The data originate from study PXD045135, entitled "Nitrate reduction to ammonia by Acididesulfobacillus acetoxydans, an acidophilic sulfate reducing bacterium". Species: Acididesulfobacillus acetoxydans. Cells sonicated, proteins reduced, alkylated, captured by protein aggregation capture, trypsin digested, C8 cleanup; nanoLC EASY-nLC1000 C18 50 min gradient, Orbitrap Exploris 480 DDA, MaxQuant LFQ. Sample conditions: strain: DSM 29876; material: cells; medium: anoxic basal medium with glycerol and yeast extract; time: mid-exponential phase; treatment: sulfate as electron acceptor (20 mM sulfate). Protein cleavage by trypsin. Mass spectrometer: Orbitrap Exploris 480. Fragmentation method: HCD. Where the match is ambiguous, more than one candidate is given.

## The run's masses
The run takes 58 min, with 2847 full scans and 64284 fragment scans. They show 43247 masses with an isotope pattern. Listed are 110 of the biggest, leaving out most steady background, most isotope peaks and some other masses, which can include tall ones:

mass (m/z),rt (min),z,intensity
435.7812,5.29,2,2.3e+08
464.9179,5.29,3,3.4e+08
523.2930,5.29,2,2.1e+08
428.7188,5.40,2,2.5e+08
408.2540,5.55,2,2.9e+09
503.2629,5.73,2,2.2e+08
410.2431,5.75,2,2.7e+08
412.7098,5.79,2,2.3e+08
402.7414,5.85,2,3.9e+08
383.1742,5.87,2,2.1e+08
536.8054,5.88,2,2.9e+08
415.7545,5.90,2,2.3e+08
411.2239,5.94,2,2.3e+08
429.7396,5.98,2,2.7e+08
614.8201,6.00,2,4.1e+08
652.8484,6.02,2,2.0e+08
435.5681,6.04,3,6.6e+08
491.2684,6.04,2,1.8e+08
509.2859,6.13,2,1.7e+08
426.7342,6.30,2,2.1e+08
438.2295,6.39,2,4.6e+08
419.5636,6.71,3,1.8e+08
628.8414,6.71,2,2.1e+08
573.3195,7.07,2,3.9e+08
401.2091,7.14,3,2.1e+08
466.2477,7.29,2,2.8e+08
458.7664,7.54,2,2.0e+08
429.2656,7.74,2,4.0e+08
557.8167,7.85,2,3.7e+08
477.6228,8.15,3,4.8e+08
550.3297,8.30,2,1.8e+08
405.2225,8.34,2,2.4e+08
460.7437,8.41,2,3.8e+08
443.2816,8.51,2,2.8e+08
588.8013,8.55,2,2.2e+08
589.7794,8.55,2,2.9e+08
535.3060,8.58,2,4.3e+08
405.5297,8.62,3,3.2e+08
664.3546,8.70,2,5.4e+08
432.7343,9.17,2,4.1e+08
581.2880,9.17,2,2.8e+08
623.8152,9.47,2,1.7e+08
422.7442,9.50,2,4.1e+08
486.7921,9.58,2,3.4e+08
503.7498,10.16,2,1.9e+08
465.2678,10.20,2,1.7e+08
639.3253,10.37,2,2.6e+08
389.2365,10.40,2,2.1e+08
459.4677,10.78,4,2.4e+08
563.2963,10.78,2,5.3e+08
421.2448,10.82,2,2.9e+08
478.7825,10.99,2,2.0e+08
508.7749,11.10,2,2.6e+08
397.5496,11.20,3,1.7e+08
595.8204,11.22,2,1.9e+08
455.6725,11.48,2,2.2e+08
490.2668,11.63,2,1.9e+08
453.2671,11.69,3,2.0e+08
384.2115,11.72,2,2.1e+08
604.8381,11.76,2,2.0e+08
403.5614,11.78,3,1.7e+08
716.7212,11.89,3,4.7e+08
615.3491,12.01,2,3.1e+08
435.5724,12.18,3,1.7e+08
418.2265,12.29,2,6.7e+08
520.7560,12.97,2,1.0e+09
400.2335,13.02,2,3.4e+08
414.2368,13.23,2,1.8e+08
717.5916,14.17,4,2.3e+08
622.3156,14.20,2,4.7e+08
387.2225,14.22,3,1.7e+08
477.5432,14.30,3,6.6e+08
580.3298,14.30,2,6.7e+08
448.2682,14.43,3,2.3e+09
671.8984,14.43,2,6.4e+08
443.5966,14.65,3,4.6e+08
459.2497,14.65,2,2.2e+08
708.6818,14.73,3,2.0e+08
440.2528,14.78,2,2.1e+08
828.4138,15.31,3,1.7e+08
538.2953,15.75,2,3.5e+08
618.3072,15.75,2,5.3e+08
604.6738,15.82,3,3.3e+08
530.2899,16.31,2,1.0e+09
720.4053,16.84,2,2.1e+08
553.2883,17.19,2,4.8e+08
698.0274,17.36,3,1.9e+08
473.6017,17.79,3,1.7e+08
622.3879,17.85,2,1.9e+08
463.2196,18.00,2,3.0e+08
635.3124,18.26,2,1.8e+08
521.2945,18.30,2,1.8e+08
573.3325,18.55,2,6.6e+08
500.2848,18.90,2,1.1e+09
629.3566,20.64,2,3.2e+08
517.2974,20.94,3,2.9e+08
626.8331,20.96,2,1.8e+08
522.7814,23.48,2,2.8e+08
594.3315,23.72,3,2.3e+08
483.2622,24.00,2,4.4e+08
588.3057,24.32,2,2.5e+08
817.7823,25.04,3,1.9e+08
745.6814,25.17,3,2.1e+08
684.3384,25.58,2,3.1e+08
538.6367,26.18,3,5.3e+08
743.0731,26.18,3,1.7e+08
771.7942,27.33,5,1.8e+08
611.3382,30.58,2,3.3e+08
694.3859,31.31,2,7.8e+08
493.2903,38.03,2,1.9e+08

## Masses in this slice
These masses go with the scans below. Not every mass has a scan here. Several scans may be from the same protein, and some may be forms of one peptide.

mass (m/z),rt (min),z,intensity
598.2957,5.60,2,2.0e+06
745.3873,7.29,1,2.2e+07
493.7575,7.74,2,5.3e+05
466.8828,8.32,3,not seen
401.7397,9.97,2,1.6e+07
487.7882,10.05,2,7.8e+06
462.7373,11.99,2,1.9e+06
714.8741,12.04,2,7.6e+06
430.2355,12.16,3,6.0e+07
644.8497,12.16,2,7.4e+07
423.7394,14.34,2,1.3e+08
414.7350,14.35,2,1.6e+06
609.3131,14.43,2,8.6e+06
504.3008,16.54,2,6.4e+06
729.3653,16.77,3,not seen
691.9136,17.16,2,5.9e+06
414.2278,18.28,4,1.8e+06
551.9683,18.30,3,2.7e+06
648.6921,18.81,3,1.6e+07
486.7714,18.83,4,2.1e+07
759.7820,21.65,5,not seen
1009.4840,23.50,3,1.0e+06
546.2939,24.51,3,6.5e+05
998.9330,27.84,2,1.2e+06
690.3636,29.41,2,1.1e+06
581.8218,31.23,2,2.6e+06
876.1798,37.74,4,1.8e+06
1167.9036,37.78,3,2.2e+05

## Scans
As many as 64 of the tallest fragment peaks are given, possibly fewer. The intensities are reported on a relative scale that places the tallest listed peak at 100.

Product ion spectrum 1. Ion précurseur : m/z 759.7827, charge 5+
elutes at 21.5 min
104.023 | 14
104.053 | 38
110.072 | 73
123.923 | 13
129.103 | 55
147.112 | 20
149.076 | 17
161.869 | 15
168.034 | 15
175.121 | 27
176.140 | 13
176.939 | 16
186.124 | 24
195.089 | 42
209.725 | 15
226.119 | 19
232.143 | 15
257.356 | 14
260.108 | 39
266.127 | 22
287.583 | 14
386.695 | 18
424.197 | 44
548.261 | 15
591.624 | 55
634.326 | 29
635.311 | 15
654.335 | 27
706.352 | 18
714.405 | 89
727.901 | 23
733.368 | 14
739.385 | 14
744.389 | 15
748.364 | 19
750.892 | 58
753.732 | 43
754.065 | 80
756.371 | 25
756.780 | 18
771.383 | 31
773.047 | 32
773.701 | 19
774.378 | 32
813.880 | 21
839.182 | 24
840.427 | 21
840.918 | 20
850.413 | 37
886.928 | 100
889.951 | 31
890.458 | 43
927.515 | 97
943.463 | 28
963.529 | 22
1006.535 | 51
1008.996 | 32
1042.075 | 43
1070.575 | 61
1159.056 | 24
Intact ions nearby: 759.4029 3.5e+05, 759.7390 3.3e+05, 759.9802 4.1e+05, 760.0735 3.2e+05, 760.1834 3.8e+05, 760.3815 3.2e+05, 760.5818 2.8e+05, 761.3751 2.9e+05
Explained peaks:
104.053 → immonium M
110.072 → immonium H
129.103 → y1-H2O
147.112 → y1
260.108 → b2
548.261 → int(PQHAN)
591.624 → y17³⁺
634.326 → y6
756.371 → prec-NH3⁵⁺
771.383 → y7
773.047 → y22³⁺
774.378 → y15²⁺
840.427 → b15²⁺
850.413 → y24³⁺
886.928 → y17²⁺
889.951 → b16²⁺
890.458 → b16²⁺ M+1
943.463 → y18²⁺
1008.996 → y19²⁺
1159.056 → y22²⁺
Call: MQGKPVKYSQVTMSNVMLPQHANPSGNVHGGEIMK - 90%
Protein: Acyl-CoA hydrolase (DEACI_0894, A0A8S0WEL1)

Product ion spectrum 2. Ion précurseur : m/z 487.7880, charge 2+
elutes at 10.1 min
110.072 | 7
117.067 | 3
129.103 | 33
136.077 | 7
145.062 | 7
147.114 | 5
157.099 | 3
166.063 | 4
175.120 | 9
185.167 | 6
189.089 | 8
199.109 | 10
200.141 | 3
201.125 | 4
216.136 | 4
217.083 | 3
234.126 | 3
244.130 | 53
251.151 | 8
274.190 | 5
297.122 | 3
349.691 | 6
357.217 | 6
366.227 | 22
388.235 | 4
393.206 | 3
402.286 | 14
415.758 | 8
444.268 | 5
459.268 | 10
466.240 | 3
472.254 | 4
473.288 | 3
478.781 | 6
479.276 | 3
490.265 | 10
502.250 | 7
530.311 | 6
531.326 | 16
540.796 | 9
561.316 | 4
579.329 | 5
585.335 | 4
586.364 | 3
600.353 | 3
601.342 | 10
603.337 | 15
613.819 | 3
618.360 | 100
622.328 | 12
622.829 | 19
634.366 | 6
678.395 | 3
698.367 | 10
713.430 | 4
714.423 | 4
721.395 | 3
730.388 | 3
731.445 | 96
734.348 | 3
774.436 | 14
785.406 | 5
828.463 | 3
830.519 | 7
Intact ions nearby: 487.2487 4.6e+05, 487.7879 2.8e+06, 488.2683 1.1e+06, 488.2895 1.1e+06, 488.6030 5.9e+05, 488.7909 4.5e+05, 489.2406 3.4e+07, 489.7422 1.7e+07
Explained peaks:
117.067 → a2
129.103 → y1-H2O
145.062 → b2
147.114 → y1
157.099 → int(GV)
189.089 → int(SE-CO)
201.125 → int(LS)
216.136 → a3
217.083 → int(SE)
244.130 → b3
357.217 → b4
366.227 → y6²⁺
402.286 → y3
415.758 → y7²⁺
444.268 → y8²⁺
472.254 → int(SEVR)
478.781 → prec-H2O²⁺
479.276 → prec-NH3²⁺
531.326 → y4
600.353 → y5-H2O
601.342 → y5-NH3
618.360 → y5
713.430 → y6-H2O
714.423 → y6-NH3
731.445 → y6
828.463 → b8
830.519 → y7
Call: SGVLSEVRK - 99%
Protein: Small ribosomal subunit protein bS21 (rpsU, A0A8S0W5U5)
Likely co-fragmented peptide: IHTGIGVSPVHM(ox)AK (3+), giving b2 251.151, y4 502.250, b6 579.329, b7 678.395, y6 698.367, y7 785.406

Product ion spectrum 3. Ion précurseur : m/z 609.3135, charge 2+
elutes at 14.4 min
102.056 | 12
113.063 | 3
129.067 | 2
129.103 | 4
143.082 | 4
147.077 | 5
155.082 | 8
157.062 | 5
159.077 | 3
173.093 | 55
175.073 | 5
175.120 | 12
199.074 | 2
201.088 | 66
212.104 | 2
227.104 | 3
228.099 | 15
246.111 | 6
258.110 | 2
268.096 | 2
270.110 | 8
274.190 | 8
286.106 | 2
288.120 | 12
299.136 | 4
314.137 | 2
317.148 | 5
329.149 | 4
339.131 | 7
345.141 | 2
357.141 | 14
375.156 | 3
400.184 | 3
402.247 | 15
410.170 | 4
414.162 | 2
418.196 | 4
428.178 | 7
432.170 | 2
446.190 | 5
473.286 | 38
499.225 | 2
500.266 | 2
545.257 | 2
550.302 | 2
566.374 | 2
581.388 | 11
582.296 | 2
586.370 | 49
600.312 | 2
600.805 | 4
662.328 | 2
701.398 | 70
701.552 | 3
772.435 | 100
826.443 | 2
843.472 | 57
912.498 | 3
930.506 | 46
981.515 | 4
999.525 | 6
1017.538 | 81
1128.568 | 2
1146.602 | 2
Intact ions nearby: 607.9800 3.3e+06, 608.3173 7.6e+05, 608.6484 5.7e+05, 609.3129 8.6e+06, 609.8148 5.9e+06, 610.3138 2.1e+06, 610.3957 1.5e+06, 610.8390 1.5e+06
Explained peaks:
102.056 → immonium E
143.082 → int(AA)
147.077 → int(SS-CO)
157.062 → int(SS-H2O)
159.077 → int(SA)
173.093 → a2
175.073 → int(SS)
175.120 → y1
201.088 → b2
228.099 → int(SSA-H2O)
246.111 → int(SSA)
258.110 → int(AAD)
270.110 → b3-H2O
274.190 → y2
288.120 → b3
317.148 → int(SSAA)
345.141 → int(SAAD)
357.141 → b4-H2O
375.156 → b4
402.247 → y3
418.196 → a5
428.178 → b5-H2O
446.190 → b5
473.286 → y4
500.266 → y10-H2O²⁺
586.370 → y5
600.312 → prec-H2O²⁺
600.805 → prec-NH3²⁺
701.398 → y6
772.435 → y7
826.443 → y8-NH3
843.472 → y8
912.498 → y9-H2O
930.506 → y9
999.525 → y10-H2O
1017.538 → y10
1128.568 → y11-H2O
Call: AESSAADLAQVR - 99%
Protein: C-terminal-processing peptidase S41A (DEACI_0225, A0A8S0W684)

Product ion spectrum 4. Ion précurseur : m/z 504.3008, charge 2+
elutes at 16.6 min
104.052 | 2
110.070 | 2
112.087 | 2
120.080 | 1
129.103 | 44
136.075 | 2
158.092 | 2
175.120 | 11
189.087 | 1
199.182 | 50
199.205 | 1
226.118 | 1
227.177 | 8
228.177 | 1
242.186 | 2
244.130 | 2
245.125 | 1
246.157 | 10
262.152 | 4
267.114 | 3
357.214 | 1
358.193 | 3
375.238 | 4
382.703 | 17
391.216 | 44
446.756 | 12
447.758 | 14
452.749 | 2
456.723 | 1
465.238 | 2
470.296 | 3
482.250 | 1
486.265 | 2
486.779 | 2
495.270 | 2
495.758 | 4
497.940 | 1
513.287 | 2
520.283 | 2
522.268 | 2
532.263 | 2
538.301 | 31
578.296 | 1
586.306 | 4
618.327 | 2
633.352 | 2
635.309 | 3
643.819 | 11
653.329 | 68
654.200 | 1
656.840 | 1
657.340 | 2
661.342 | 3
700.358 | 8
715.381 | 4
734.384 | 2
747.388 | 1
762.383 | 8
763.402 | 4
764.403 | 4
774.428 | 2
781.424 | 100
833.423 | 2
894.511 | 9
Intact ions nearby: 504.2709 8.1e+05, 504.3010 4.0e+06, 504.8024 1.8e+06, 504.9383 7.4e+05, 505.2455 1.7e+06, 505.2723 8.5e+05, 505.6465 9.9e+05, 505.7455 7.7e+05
Explained peaks:
112.087 → immonium R-NH3
136.075 → immonium Y
158.092 → y1-NH3
175.120 → y1
199.182 → a2
227.177 → b2
242.186 → int(IK)
244.130 → int(KD)
245.125 → y2-NH3
262.152 → y2
357.214 → int(IKD)
375.238 → y3
382.703 → y6-NH3²⁺
391.216 → y6²⁺
447.758 → y7²⁺
470.296 → b4
520.283 → int(IKDY)
538.301 → y4
653.329 → y5
764.403 → y6-NH3
781.424 → y6
894.511 → y7
Call: LIKDYLSR - 99%
Protein: Transcriptional regulator Spx (DEACI_2614, A0A8S0W3U7)

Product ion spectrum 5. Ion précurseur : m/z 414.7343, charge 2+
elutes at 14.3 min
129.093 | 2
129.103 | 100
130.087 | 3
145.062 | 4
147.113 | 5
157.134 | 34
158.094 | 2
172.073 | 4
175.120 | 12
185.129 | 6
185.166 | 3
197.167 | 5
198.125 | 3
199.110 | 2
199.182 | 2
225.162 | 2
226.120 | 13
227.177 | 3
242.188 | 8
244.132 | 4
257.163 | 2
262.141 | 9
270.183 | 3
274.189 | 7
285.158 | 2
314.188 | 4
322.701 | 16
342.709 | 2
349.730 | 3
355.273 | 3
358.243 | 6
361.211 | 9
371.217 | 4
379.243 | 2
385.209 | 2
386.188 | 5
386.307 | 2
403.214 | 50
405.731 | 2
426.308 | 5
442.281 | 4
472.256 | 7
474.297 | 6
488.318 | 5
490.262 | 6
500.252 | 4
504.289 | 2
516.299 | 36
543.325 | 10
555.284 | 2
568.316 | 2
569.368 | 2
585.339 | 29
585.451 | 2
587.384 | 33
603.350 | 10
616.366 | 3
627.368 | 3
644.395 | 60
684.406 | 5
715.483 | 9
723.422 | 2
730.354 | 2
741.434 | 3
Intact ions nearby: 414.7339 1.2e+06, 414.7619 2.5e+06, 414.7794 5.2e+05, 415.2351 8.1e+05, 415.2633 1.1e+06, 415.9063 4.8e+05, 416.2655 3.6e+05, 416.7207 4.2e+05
Explained peaks:
145.062 → b2
158.094 → y1-NH3
175.120 → y1
226.120 → b3-H2O
244.132 → b3
257.163 → y2-NH3
274.189 → y2
342.709 → y6²⁺
371.217 → y7²⁺
405.731 → prec-H2O²⁺
472.256 → y4
555.284 → b6
568.316 → y5-NH3
585.339 → y5
684.406 → y6
723.422 → y7-H2O
741.434 → y7
Call: SGVLS(-h2o)EVR - 45%; or SGVLSE(-h2o)VR - 40%; or another sequence or form - 15%
Protein: Small ribosomal subunit protein bS21 (rpsU, A0A8S0W5U5)

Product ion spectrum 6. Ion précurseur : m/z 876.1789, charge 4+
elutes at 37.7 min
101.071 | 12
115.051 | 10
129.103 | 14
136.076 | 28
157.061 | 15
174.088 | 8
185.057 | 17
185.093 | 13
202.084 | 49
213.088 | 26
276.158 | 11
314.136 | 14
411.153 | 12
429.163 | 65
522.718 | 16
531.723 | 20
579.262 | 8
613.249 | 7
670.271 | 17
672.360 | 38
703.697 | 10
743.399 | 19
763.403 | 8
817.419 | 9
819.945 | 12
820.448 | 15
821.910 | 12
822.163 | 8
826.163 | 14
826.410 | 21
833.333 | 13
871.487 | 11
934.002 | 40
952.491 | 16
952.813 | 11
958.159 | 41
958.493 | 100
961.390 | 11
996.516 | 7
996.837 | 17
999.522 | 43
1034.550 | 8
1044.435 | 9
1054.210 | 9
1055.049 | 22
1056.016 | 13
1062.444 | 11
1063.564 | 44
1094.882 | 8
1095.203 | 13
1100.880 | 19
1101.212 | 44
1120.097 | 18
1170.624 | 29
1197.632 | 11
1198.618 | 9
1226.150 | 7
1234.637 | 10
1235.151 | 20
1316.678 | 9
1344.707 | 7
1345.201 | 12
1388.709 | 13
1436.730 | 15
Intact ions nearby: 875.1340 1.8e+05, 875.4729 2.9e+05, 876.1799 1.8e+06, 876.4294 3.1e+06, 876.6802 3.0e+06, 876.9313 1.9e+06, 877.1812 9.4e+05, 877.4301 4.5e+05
Explained peaks:
101.071 → immonium Q
129.103 → y1-H2O
136.076 → immonium Y
174.088 → a2
185.057 → b2-NH3
185.093 → int(PS)
202.084 → b2
213.088 → int(PD)
276.158 → y2
314.136 → int(PDT)
429.163 → int(PDTD)
613.249 → int(PDTDPS)
672.360 → y6
743.399 → y7
763.403 → y13²⁺
819.945 → y14²⁺
820.448 → y14²⁺ M+1
871.487 → y8
934.002 → y16²⁺
958.159 → y25³⁺
958.493 → y25³⁺ M+1
999.522 → y17²⁺
1034.550 → y9
1055.049 → y18-NH3²⁺
1063.564 → y18²⁺
1100.880 → y29³⁺
1101.212 → y29³⁺ M+1
1120.097 → y19²⁺
1170.624 → y20²⁺
1197.632 → y10
1226.150 → y21-NH3²⁺
1234.637 → y21²⁺
1344.707 → y23²⁺
1345.201 → y23²⁺ M+1
1436.730 → y25²⁺
Call: SNPDTDPSGYQTLQMLDLAEKYYKAPGLEEK - 99%
Protein: Molybdate/tungstate-binding protein WtpA (DEACI_1418, A0A8S0X4U6)

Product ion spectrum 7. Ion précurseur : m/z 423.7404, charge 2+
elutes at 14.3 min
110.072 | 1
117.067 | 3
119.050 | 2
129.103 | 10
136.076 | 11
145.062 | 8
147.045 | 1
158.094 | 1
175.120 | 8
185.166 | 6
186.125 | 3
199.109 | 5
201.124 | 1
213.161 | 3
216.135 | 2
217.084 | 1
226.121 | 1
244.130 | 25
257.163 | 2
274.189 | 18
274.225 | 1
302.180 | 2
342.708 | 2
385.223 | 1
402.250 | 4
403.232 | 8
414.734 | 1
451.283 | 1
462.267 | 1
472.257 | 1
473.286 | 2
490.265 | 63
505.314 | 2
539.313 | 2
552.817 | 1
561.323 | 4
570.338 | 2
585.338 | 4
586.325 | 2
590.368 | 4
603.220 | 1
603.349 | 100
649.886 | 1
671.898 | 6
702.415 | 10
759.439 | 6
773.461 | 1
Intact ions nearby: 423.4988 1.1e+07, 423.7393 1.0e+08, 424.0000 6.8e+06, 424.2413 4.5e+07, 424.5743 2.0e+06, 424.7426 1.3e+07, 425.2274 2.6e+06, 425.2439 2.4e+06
Against scan 2, this peptide measures about 128.10 Da lighter. Recurring here: that scan's b2 and b3. Shifted by that mass, divided by the ion's charge: scan 2's y3 to 274.189 (y2 here), y4 to 403.232 (y3 here), y5 to 490.265 (y4 here), y6 to 603.349 (y5 here), y6²⁺ to 302.180 (y5²⁺ here).
Explained peaks:
117.067 → a2
145.062 → b2
158.094 → y1-NH3
175.120 → y1
185.166 → int(VL-CO)
201.124 → int(LS)
213.161 → int(VL)
216.135 → a3
217.084 → int(SE)
226.121 → b3-H2O
244.130 → b3
257.163 → y2-NH3
274.189 → y2
302.180 → y5²⁺
342.708 → y6-H2O²⁺
385.223 → y3-H2O
403.232 → y3
414.734 → prec-H2O²⁺
472.257 → y4-H2O
490.265 → y4
585.338 → y5-H2O
586.325 → y5-NH3
603.349 → y5
702.415 → y6
759.439 → y7
Call: SGVLSEVR - 99%
Protein: Small ribosomal subunit protein bS21 (rpsU, A0A8S0W5U5)

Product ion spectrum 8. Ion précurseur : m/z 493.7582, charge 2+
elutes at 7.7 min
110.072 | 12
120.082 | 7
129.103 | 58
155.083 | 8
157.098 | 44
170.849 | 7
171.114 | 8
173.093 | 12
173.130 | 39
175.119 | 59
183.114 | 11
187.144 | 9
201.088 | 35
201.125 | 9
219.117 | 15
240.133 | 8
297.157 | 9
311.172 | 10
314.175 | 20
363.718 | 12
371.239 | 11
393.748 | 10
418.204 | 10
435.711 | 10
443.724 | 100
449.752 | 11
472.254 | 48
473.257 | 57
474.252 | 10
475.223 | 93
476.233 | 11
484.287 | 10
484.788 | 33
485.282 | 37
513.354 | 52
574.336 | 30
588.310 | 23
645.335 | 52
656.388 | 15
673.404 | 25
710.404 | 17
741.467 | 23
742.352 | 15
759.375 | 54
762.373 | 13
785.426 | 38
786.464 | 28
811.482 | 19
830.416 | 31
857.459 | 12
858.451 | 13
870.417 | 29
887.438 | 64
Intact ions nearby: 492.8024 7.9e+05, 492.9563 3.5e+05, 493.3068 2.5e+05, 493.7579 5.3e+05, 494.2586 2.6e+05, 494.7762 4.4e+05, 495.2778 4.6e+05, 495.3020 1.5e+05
Explained peaks:
129.103 → a2
157.098 → b2
175.119 → y1
418.204 → y3
435.711 → y9-NH3²⁺
475.223 → y4
588.310 → y5
645.335 → y6
742.352 → y7-NH3
759.375 → y7
830.416 → y8
870.417 → y9-NH3
887.438 → y9
Call: VGANGLGQDR - 99%
Protein: C-terminal-processing peptidase S41A (DEACI_0225, A0A8S0W684)

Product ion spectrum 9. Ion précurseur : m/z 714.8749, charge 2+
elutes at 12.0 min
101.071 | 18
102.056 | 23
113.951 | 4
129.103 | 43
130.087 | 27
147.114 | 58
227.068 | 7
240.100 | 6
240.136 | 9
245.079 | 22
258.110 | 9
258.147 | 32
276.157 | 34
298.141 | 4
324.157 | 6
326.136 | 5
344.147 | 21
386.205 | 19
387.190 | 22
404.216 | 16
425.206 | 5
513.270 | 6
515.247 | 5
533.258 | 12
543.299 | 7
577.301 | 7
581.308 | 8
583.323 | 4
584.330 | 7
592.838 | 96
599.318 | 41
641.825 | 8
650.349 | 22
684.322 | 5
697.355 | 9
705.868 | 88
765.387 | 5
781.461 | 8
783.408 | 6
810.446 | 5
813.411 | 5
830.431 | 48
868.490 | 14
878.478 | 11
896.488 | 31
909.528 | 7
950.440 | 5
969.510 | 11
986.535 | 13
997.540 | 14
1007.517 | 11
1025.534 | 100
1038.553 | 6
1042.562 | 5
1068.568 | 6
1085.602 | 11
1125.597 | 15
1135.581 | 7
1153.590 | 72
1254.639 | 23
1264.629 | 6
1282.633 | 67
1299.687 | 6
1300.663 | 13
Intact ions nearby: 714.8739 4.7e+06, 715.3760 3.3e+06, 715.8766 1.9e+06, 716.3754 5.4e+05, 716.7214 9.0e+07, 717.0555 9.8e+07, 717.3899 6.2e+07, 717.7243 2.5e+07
Explained peaks:
101.071 → immonium Q
102.056 → a1
129.103 → y1-H2O
130.087 → y1-NH3
147.114 → y1
227.068 → b2-H2O
240.100 → int(EQ-H2O)
245.079 → b2
258.110 → int(EQ)
258.147 → y2-H2O
276.157 → y2
326.136 → b3-H2O
344.147 → b3
386.205 → y3-H2O
387.190 → y3-NH3
404.216 → y3
425.206 → b4-H2O
513.270 → b9²⁺
515.247 → y4-H2O
533.258 → y4
543.299 → y9²⁺
577.301 → b10²⁺
581.308 → b5-H2O
584.330 → y10-NH3²⁺
592.838 → y10²⁺
599.318 → b5
641.825 → b11²⁺
650.349 → y11²⁺
684.322 → int(PSLEQE)
705.868 → prec-H2O²⁺
765.387 → b7-H2O
783.408 → b7
813.411 → y7-NH3
830.431 → y7
868.490 → a8
878.478 → b8-H2O
896.488 → b8
969.510 → y8-NH3
986.535 → y8
997.540 → a9
1007.517 → b9-H2O
1025.534 → b9
1068.568 → y9-NH3
1085.602 → y9
1125.597 → a10
1135.581 → b10-H2O
1153.590 → b10
1254.639 → a11
1264.629 → b11-H2O
1282.633 → b11
1299.687 → y11
Call: EDVVRPSLEQEK - 99%
Protein: Aspartyl/glutamyl-tRNA(Asn/Gln) amidotransferase subunit C (gatC, A0A8S0XCF6)

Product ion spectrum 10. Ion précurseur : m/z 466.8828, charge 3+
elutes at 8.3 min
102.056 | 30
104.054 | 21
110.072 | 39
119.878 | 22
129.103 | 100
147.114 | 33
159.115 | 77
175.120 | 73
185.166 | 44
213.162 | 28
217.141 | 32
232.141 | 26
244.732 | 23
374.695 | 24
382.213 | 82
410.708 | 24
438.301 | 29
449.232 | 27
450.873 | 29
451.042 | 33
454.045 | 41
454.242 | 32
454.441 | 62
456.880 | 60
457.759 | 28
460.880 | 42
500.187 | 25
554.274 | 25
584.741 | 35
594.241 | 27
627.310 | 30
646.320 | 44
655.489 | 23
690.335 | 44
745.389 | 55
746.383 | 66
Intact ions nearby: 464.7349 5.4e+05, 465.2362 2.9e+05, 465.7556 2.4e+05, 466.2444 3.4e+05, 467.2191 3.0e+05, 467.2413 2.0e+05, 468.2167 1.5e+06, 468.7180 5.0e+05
Explained peaks: nothing assigned
Call: no reliable match

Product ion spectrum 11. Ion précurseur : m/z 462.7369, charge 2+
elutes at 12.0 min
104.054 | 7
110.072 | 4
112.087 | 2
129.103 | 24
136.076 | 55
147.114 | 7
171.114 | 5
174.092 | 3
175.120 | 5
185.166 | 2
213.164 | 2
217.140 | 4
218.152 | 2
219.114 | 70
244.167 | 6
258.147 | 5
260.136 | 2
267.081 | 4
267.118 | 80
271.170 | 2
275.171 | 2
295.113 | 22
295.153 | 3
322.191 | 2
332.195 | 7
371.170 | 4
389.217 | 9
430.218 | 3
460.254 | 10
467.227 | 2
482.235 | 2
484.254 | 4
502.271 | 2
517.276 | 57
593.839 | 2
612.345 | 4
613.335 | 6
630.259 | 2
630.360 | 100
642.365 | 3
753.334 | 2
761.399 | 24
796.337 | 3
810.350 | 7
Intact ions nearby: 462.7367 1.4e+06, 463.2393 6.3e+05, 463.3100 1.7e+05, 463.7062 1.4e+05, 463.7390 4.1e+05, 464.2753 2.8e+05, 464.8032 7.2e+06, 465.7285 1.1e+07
Explained peaks:
104.054 → immonium M
129.103 → y1-H2O
136.076 → immonium Y
147.114 → y1
171.114 → int(LG)
258.147 → y2-NH3
267.118 → a2
275.171 → y2
295.113 → b2
332.195 → y3
389.217 → y4
460.254 → y5
517.276 → y6
613.335 → y7-NH3
630.360 → y7
761.399 → y8
Call: YMLGAGGQK - 99%
Protein: Molybdate/tungstate-binding protein WtpA (DEACI_1418, A0A8S0X4U6)

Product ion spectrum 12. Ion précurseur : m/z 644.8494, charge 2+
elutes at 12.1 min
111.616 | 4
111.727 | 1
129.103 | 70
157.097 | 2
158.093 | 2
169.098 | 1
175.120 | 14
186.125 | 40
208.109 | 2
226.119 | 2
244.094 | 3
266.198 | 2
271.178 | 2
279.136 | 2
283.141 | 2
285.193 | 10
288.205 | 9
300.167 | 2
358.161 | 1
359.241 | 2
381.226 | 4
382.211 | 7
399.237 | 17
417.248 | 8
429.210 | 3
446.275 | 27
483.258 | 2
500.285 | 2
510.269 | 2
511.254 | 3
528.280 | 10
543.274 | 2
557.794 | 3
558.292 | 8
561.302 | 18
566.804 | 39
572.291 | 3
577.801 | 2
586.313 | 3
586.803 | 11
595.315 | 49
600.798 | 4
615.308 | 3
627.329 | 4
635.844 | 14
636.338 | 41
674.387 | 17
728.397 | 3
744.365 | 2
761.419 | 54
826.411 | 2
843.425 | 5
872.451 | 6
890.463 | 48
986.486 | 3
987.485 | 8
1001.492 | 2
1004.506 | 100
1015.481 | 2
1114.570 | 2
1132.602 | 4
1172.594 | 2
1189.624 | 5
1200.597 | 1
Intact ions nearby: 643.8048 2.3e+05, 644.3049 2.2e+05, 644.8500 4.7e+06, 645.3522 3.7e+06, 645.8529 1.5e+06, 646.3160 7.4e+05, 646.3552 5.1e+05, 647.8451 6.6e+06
Explained peaks:
129.103 → a2
157.097 → b2
158.093 → y1-NH3
175.120 → y1
186.125 → int(GK)
244.094 → int(NE)
271.178 → y2-NH3
285.193 → b3
288.205 → y2
300.167 → int(GKN)
359.241 → y3
381.226 → b4-H2O
382.211 → b4-NH3
399.237 → b4
429.210 → int(GKNE)
446.275 → y4
500.285 → a5
510.269 → b5-H2O
511.254 → b5-NH3
528.280 → b5
557.794 → b11²⁺
558.292 → y10-NH3²⁺
561.302 → y5
566.804 → y10²⁺
586.313 → y11-H2O²⁺
586.803 → y11-NH3²⁺
595.315 → y11²⁺
615.308 → b6
635.844 → prec-H2O²⁺
636.338 → prec-NH3²⁺
674.387 → y6
728.397 → b7
761.419 → y7
843.425 → b8
872.451 → y8-H2O
890.463 → y8
987.485 → y9-NH3
1001.492 → b10
1004.506 → y9
1114.570 → b11
1132.602 → y10
1172.594 → y11-NH3
1189.624 → y11
Call: VGKNESLDSALR - 99%
Protein: Small ribosomal subunit protein bS21 (rpsU, A0A8S0W5U5)

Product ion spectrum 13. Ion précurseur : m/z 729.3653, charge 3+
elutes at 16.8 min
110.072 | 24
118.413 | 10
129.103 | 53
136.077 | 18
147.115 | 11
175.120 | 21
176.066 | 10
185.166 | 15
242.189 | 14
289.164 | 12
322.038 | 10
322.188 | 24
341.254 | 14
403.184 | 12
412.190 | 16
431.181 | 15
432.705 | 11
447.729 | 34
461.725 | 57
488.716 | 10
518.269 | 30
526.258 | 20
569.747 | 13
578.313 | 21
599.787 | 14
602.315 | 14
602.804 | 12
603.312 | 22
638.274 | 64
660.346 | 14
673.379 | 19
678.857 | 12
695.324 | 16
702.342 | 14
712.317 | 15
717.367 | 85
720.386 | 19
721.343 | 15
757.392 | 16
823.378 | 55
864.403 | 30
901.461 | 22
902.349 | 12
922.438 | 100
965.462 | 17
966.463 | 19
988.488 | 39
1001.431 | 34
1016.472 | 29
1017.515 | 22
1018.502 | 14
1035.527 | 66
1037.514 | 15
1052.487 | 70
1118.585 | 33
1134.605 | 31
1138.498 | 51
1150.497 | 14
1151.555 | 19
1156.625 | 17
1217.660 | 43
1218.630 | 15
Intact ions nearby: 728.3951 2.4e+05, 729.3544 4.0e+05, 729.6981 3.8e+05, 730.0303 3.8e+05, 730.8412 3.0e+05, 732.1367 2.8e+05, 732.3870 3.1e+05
Explained peaks:
110.072 → immonium H
175.120 → y1
289.164 → y2
403.184 → b9-H2O²⁺
412.190 → b9²⁺
432.705 → y8²⁺
461.725 → b10²⁺
518.269 → b11²⁺
602.315 → b13-H2O²⁺
602.804 → b13-NH3²⁺
660.346 → y6
695.324 → b8
717.367 → y7
823.378 → b9
864.403 → y8
922.438 → b10
965.462 → y9
966.463 → y9 M+1
988.488 → y10-CH4SO
1017.515 → b11-H2O
1018.502 → b11-NH3
1035.527 → b11
1052.487 → y10
1134.605 → b12
1151.555 → y11
Call: TGAGHGVDQVLVSTM(ox)GGSQVNR - 99%
Protein: Non-specific lipid-transfer protein (DEACI_1605, A0A8S0WFD8)

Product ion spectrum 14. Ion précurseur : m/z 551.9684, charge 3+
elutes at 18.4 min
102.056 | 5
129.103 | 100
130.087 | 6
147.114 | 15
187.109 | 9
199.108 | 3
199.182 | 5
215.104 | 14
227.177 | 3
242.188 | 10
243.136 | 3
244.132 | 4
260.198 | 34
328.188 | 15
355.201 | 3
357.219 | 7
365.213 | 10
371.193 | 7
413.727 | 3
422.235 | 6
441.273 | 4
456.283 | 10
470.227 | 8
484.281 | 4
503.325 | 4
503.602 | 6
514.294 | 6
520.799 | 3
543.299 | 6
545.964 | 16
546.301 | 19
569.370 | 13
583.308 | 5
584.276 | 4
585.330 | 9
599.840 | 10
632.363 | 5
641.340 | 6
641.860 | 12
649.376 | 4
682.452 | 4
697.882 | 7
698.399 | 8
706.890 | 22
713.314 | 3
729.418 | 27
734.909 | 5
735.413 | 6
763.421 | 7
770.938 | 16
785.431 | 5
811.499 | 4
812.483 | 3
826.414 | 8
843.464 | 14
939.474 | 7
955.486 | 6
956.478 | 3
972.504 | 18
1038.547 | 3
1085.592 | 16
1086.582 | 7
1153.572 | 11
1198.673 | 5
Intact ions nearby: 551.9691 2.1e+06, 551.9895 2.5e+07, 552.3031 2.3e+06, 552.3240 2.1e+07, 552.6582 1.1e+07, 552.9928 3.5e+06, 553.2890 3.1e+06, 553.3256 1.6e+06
Explained peaks:
102.056 → immonium E
129.103 → y1-H2O
130.087 → y1-NH3
147.114 → y1
520.799 → y9²⁺
545.964 → prec-H2O³⁺
546.301 → prec-H2O³⁺ M+1
585.330 → y10²⁺
734.909 → y12²⁺
735.413 → y12²⁺ M+1
763.421 → y13²⁺
785.431 → y7
Call: QGWLERVPEAANRK - 99%
Protein: Transcriptional regulator Spx (DEACI_2614, A0A8S0W3U7)
Likely co-fragmented peptide: IKDVIIENPEKDLK (3+), giving b2 242.188, y2 260.198, b4 456.283, y4 503.325, b5 569.370, y5 632.363, b6 682.452, y6 729.418, b7 811.499, y7 843.464, y8 972.504, y9 1085.592, y10 1198.673

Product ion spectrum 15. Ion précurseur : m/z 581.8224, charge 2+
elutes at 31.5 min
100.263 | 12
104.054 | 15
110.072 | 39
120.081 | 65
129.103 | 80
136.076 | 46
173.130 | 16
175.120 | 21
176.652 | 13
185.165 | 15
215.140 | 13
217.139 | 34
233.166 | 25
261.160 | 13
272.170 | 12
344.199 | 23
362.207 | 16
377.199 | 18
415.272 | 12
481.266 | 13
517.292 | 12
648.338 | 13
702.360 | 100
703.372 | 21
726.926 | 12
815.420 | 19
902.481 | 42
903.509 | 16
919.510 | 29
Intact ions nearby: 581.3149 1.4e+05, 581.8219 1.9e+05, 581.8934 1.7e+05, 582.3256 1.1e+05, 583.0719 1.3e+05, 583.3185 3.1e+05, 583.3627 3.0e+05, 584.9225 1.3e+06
Explained peaks:
104.054 → immonium M
120.081 → immonium F
175.120 → y1
233.166 → a2
261.160 → b2
344.199 → b3-H2O
362.207 → b3
377.199 → y3
702.360 → y6
902.481 → y8
Call: IFTVPLDMAR - 99%
Protein: C-terminal-processing peptidase S41A (DEACI_0225, A0A8S0W684)

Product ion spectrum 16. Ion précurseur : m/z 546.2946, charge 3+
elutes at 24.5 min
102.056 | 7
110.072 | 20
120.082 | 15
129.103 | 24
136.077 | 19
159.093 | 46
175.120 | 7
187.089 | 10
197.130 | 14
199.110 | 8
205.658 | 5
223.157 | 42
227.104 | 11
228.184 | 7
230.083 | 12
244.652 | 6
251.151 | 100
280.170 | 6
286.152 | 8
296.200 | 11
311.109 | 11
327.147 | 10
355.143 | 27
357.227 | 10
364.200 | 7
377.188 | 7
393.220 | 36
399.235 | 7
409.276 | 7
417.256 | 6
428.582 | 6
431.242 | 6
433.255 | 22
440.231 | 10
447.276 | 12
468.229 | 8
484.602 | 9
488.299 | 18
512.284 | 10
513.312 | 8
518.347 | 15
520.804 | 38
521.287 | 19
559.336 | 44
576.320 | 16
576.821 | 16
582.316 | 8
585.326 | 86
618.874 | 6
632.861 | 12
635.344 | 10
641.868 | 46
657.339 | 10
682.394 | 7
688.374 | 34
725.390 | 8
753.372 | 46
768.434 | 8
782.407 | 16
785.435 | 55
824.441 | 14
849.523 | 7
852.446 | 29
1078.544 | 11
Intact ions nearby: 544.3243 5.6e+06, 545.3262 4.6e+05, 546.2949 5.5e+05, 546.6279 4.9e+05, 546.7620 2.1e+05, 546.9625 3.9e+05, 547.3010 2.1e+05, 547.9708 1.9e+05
Relative to scan 14, this peptide measures about 17.02 Da lighter. Recurring here: scan 14's y7, y9²⁺ and y10²⁺.
Explained peaks:
102.056 → immonium E
129.103 → y1-H2O
159.093 → immonium W
197.130 → int(VP)
199.110 → int(PE-CO)
227.104 → int(PE)
244.652 → y4²⁺
280.170 → y5²⁺
286.152 → int(ER)
327.147 → a3
355.143 → b3
377.188 → b6²⁺
393.220 → y7²⁺
399.235 → int(LER)
417.256 → y3
440.231 → a4
468.229 → b4
488.299 → y4
512.284 → y9-NH3²⁺
520.804 → y9²⁺
559.336 → y5
576.320 → y10-H2O²⁺
576.821 → y10-NH3²⁺
585.326 → y10²⁺
632.861 → y11-H2O²⁺
641.868 → y11²⁺
688.374 → y6
753.372 → b6
785.435 → y7
824.441 → a7
852.446 → b7
1078.544 → b9
Call: (pyro)-QGWLERVPEAANRK - 99%
Protein: Transcriptional regulator Spx (DEACI_2614, A0A8S0W3U7)

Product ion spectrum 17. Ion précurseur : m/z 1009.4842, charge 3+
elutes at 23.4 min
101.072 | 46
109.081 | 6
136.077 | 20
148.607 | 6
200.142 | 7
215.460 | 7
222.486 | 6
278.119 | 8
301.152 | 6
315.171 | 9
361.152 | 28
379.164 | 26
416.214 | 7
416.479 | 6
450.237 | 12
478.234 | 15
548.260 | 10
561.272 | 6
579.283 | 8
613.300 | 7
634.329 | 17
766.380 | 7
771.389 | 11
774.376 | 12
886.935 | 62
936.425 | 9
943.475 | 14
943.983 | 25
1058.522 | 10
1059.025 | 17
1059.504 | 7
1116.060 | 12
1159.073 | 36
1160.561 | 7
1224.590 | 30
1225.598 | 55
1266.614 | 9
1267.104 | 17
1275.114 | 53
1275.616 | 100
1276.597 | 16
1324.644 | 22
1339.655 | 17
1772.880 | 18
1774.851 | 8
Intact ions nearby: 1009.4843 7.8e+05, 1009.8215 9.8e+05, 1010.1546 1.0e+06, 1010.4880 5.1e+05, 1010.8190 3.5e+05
Against scan 1, the neutral mass is about 768.45 Da lighter. The peaks in common include that scan's y6, y7, y15²⁺, y17²⁺, y18²⁺ and y22²⁺.
Explained peaks:
101.072 → immonium Q
136.077 → immonium Y
301.152 → int(SNV)
315.171 → int(SQV)
361.152 → b3-H2O
379.164 → b3
416.214 → int(SQVT)
450.237 → a4
478.234 → b4
548.260 → int(PQHAN)
561.272 → b5-H2O
579.283 → b5
613.300 → y12²⁺
634.329 → y6
771.389 → y7
774.376 → y15²⁺
886.935 → y17²⁺
943.475 → y18²⁺
943.983 → y18²⁺ M+1
1058.522 → y20²⁺
1059.025 → y20²⁺ M+1
1159.073 → y22²⁺
1224.590 → y23²⁺
1225.598 → y12
1266.614 → y24-NH3²⁺
1267.104 → y24-NH3²⁺ M+1
1275.114 → y24²⁺
1275.616 → y24²⁺ M+1
1324.644 → y25²⁺
1339.655 → y13
1772.880 → y17
Call: YSQVTMSNVMLPQHANPSGNVHGGEIMK - 90%
Protein: Acyl-CoA hydrolase (DEACI_0894, A0A8S0WEL1)

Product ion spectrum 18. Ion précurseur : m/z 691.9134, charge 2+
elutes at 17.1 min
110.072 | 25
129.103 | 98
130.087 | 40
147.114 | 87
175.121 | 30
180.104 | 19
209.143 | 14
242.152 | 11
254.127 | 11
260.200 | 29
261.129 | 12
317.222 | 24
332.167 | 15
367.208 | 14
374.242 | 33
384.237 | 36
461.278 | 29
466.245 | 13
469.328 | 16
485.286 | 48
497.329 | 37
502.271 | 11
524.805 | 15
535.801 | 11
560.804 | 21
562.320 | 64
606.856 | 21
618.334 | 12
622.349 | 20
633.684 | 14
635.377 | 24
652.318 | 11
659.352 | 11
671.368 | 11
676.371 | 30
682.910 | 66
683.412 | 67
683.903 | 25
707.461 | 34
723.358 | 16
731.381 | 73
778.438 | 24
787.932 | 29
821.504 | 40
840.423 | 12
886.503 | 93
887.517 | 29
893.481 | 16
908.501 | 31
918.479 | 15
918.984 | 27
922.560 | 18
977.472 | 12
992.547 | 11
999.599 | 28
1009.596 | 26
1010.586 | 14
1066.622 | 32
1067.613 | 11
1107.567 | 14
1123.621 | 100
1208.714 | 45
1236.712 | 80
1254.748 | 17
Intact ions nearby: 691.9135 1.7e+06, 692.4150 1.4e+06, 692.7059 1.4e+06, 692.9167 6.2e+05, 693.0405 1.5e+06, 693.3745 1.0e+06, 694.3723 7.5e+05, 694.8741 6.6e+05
Explained peaks:
129.103 → y1-H2O
130.087 → y1-NH3
147.114 → y1
260.200 → y2
317.222 → y3
367.208 → b4-NH3
374.242 → y4
384.237 → b4
461.278 → y5
469.328 → a5
497.329 → b5
524.805 → b11-H2O²⁺
562.320 → y6
606.856 → y12²⁺
635.377 → y13²⁺
659.352 → y7-NH3
676.371 → y7
682.910 → prec-H2O²⁺
683.412 → prec-NH3²⁺
707.461 → b7
821.504 → b8
886.503 → y9
922.560 → b9
992.547 → b10-NH3
999.599 → y10
1009.596 → b10
1066.622 → b11
1123.621 → b12
1208.714 → a13
1236.712 → b13
Call: IGGRIPINTSGGLK - 99%
Protein: Non-specific lipid-transfer protein (DEACI_1605, A0A8S0WFD8)
Likely co-fragmented peptide: IM(ox)AAVLPEKDVDGVHPVNR (3+), giving y1 175.121, b2 261.129, b3 332.167, y4 485.286, b5 502.271, y5 622.349, y7 778.438, y10 1107.567

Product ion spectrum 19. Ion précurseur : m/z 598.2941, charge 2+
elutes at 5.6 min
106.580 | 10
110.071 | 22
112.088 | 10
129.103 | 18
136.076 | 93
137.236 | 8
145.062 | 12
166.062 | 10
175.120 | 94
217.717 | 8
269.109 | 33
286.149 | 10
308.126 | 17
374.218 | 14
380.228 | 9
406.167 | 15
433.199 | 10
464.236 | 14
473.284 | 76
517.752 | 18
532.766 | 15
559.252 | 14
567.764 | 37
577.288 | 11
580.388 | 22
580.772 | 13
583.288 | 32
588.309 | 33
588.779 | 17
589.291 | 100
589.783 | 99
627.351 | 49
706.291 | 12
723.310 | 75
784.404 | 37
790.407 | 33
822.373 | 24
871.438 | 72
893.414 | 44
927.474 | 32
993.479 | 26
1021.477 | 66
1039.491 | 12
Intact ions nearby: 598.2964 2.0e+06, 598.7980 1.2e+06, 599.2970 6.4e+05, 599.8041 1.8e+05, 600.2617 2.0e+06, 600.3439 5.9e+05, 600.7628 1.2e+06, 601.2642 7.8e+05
Explained peaks:
112.088 → immonium R-NH3
136.076 → immonium Y
145.062 → b2
175.120 → y1
286.149 → y2-NH3
308.126 → b3
374.218 → y3
473.284 → y4
517.752 → y9-NH3²⁺
588.309 → y5
589.291 → prec-H2O²⁺
589.783 → prec-NH3²⁺
706.291 → b7-NH3
723.310 → b7
784.404 → y7-NH3
822.373 → b8
871.438 → y8-NH3
893.414 → b9
993.479 → a10
1021.477 → b10
Call: SGYSGRDVAQR - 90%
Protein: Activator of (R)-2-hydroxyglutaryl-CoA dehydratase (DEACI_1857, A0A8S0WNB9)

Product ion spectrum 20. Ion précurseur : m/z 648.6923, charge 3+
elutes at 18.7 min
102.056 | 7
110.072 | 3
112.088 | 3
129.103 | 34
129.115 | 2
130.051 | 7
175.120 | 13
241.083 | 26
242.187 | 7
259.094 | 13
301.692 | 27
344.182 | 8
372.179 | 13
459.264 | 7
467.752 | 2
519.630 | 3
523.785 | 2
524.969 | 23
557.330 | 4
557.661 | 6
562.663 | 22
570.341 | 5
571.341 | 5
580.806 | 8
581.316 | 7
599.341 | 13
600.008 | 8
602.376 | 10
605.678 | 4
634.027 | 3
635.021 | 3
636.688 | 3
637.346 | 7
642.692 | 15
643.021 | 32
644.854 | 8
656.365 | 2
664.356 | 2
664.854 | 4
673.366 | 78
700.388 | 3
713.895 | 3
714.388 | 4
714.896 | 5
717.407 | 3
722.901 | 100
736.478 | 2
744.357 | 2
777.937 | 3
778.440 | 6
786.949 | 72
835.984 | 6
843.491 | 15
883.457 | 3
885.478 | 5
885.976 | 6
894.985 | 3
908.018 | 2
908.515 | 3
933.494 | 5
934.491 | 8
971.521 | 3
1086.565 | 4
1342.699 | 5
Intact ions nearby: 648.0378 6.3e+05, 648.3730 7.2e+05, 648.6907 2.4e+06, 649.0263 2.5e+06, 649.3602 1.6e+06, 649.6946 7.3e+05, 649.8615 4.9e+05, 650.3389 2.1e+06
Explained peaks:
102.056 → a1
112.088 → immonium R-NH3
129.115 → immonium R
130.051 → b1
175.120 → y1
241.083 → b2-H2O
242.187 → int(IK)
259.094 → b2
301.692 → y5²⁺
344.182 → a3
372.179 → b3
459.264 → y8²⁺
523.785 → y9²⁺
524.969 → y14³⁺
562.663 → y15³⁺
580.806 → y10²⁺
599.341 → b5
602.376 → y5
605.678 → y16³⁺
642.692 → prec-H2O³⁺
643.021 → prec-NH3³⁺
644.854 → y11²⁺
656.365 → b6
664.356 → y12-H2O²⁺
664.854 → y12-NH3²⁺
673.366 → y12²⁺
713.895 → y13-H2O²⁺
714.388 → y13-NH3²⁺
714.896 → y13-NH3²⁺ M+1
717.407 → y6
722.901 → y13²⁺
777.937 → y14-H2O²⁺
778.440 → y14-NH3²⁺
786.949 → y14²⁺
843.491 → y15²⁺
885.478 → b16²⁺
885.976 → b16²⁺ M+1
908.018 → y16²⁺
908.515 → y16²⁺ M+1
1342.699 → b12
Call: (ac)-SEIKVGKNESLDSALRR - 99%
Protein: Small ribosomal subunit protein bS21 (rpsU, A0A8S0W5U5)

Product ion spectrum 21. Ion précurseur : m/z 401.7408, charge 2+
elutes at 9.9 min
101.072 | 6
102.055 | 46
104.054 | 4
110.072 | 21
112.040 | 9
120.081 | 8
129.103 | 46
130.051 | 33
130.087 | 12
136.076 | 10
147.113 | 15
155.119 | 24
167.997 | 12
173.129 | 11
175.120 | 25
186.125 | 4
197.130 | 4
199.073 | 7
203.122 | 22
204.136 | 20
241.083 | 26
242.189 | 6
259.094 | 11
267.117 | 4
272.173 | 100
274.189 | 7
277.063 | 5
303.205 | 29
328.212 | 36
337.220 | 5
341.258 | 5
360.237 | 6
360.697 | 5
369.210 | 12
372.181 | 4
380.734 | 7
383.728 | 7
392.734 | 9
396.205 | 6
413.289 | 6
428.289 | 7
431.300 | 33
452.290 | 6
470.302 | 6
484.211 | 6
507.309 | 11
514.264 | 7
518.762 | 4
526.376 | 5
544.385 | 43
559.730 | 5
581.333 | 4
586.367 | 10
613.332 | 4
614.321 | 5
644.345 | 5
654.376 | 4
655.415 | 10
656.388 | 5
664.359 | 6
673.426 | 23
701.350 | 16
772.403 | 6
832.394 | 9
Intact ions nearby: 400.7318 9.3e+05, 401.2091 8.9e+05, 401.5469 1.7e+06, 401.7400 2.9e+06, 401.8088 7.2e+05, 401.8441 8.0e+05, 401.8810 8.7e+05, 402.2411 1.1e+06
Compared with scan 20, the neutral mass is about 1141.59 Da lighter. The peaks in common include scan 20's b1, b2 and b3. Moved by the same mass, divided by the ion's charge: scan 20's y16²⁺ to 337.220 (y6²⁺ here).
Explained peaks:
102.055 → a1
129.103 → y1-H2O
130.051 → b1
130.087 → y1-NH3
147.113 → y1
186.125 → y2-H2O
204.136 → y2
241.083 → b2-H2O
242.189 → int(IK)
259.094 → b2
303.205 → y3
328.212 → y6-H2O²⁺
337.220 → y6²⁺
341.258 → int(IKV)
372.181 → b3
392.734 → prec-H2O²⁺
413.289 → y4-H2O
431.300 → y4
470.302 → int(EIKV)
544.385 → y5
581.333 → b5-H2O
655.415 → y6-H2O
673.426 → y6
Call: (ac)-SEIKVGK - 99%
Protein: Small ribosomal subunit protein bS21 (rpsU, A0A8S0W5U5)

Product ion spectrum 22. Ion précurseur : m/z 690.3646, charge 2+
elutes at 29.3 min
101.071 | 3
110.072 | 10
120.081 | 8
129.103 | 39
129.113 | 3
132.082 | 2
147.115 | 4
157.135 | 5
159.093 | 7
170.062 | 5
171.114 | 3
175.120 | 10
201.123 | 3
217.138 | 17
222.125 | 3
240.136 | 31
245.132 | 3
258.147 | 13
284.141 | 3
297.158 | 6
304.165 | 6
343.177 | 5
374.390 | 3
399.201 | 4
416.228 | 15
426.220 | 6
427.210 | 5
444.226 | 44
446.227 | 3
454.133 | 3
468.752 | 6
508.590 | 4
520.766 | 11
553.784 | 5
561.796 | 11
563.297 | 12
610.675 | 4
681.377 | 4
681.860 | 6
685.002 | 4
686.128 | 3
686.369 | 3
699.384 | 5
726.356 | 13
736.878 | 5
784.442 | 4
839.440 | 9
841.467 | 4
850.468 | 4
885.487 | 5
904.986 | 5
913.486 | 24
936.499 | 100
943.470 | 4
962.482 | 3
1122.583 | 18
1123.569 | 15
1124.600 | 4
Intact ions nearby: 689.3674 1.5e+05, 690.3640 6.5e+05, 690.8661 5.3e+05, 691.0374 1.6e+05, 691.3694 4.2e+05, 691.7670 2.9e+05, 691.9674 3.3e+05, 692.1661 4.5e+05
Explained peaks:
120.081 → immonium F
129.113 → immonium R
159.093 → immonium W
175.120 → y1
240.136 → b2-H2O
245.132 → int(FP)
258.147 → b2
284.141 → int(WP)
399.201 → y4-NH3
416.228 → y4
426.220 → b3-H2O
444.226 → b3
468.752 → y8²⁺
561.796 → y9²⁺
563.297 → y5
726.356 → y6
839.440 → y7
936.499 → y8
1122.583 → y9
Call: EKWPLYFPGSR - 99%
Protein: C-terminal-processing peptidase S41A (DEACI_0225, A0A8S0W684)

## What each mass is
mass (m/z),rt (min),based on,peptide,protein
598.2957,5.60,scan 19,SGYSGRDVAQR,Activator of (R)-2-hydroxyglutaryl-CoA dehydratase (A0A8S0WNB9)
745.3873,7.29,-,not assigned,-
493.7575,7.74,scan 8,VGANGLGQDR,C-terminal-processing peptidase S41A (A0A8S0W684)
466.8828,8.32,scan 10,not assigned,-
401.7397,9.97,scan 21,(ac)-SEIKVGK,rpsU
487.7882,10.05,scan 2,SGVLSEVRK,rpsU
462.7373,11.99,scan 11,YMLGAGGQK,Molybdate/tungstate-binding protein WtpA (A0A8S0X4U6)
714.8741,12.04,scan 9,EDVVRPSLEQEK,gatC
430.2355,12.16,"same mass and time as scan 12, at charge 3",VGKNESLDSALR,rpsU
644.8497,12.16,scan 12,VGKNESLDSALR,rpsU
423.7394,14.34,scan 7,SGVLSEVR,rpsU
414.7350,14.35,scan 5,SGVLS(-h2o)EVR (site uncertain),rpsU
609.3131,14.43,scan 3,AESSAADLAQVR,C-terminal-processing peptidase S41A (A0A8S0W684)
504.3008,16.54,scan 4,LIKDYLSR,Transcriptional regulator Spx (A0A8S0W3U7)
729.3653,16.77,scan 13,TGAGHGVDQVLVSTM(ox)GGSQVNR,Non-specific lipid-transfer protein (A0A8S0WFD8)
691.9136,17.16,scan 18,IGGRIPINTSGGLK,Non-specific lipid-transfer protein (A0A8S0WFD8)
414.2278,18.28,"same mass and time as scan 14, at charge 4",QGWLERVPEAANRK,Transcriptional regulator Spx (A0A8S0W3U7)
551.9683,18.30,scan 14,QGWLERVPEAANRK,Transcriptional regulator Spx (A0A8S0W3U7)
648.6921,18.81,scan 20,(ac)-SEIKVGKNESLDSALRR,rpsU
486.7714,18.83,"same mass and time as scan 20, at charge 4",(ac)-SEIKVGKNESLDSALRR,rpsU
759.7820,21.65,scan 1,MQGKPVKYSQVTMSNVMLPQHANPSGNVHGGEIMK,Acyl-CoA hydrolase (A0A8S0WEL1)
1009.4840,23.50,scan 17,YSQVTMSNVMLPQHANPSGNVHGGEIMK,Acyl-CoA hydrolase (A0A8S0WEL1)
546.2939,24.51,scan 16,(pyro)-QGWLERVPEAANRK,Transcriptional regulator Spx (A0A8S0W3U7)
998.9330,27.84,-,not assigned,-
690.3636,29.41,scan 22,EKWPLYFPGSR,C-terminal-processing peptidase S41A (A0A8S0W684)
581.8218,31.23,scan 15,IFTVPLDMAR,C-terminal-processing peptidase S41A (A0A8S0W684)
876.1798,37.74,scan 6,SNPDTDPSGYQTLQMLDLAEKYYKAPGLEEK,Molybdate/tungstate-binding protein WtpA (A0A8S0X4U6)
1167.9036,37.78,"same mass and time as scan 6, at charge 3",SNPDTDPSGYQTLQMLDLAEKYYKAPGLEEK,Molybdate/tungstate-binding protein WtpA (A0A8S0X4U6)

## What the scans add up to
- Scans 1 and 17: 2 peptides of Acyl-CoA hydrolase (DEACI_0894, A0A8S0WEL1). These scans cover residues 1-35 of its 164 residues.
- Scans 2, 5, 7, 12, 20 and 21: 5 peptides of Small ribosomal subunit protein bS21 (rpsU, A0A8S0W5U5). These scans cover residues 2-18 and 26-34 of its 58 residues.
- Scans 3, 8, 15 and 22: 4 peptides of C-terminal-processing peptidase S41A (DEACI_0225, A0A8S0W684). These scans cover residues 44-55, 422-431, 478-487 and 526-536 of its 638 residues.
- Scans 4, 14 and 16: 2 peptides of Transcriptional regulator Spx (DEACI_2614, A0A8S0W3U7). These scans cover residues 234-241 and 337-350 of its 355 residues.
- Scans 6 and 11: 2 peptides of Molybdate/tungstate-binding protein WtpA (DEACI_1418, A0A8S0X4U6). These scans cover residues 125-133 and 180-210 of its 352 residues.
- Scans 13 and 18: 2 peptides of Non-specific lipid-transfer protein (DEACI_1605, A0A8S0WFD8). These scans cover residues 46-67 and 332-345 of its 403 residues.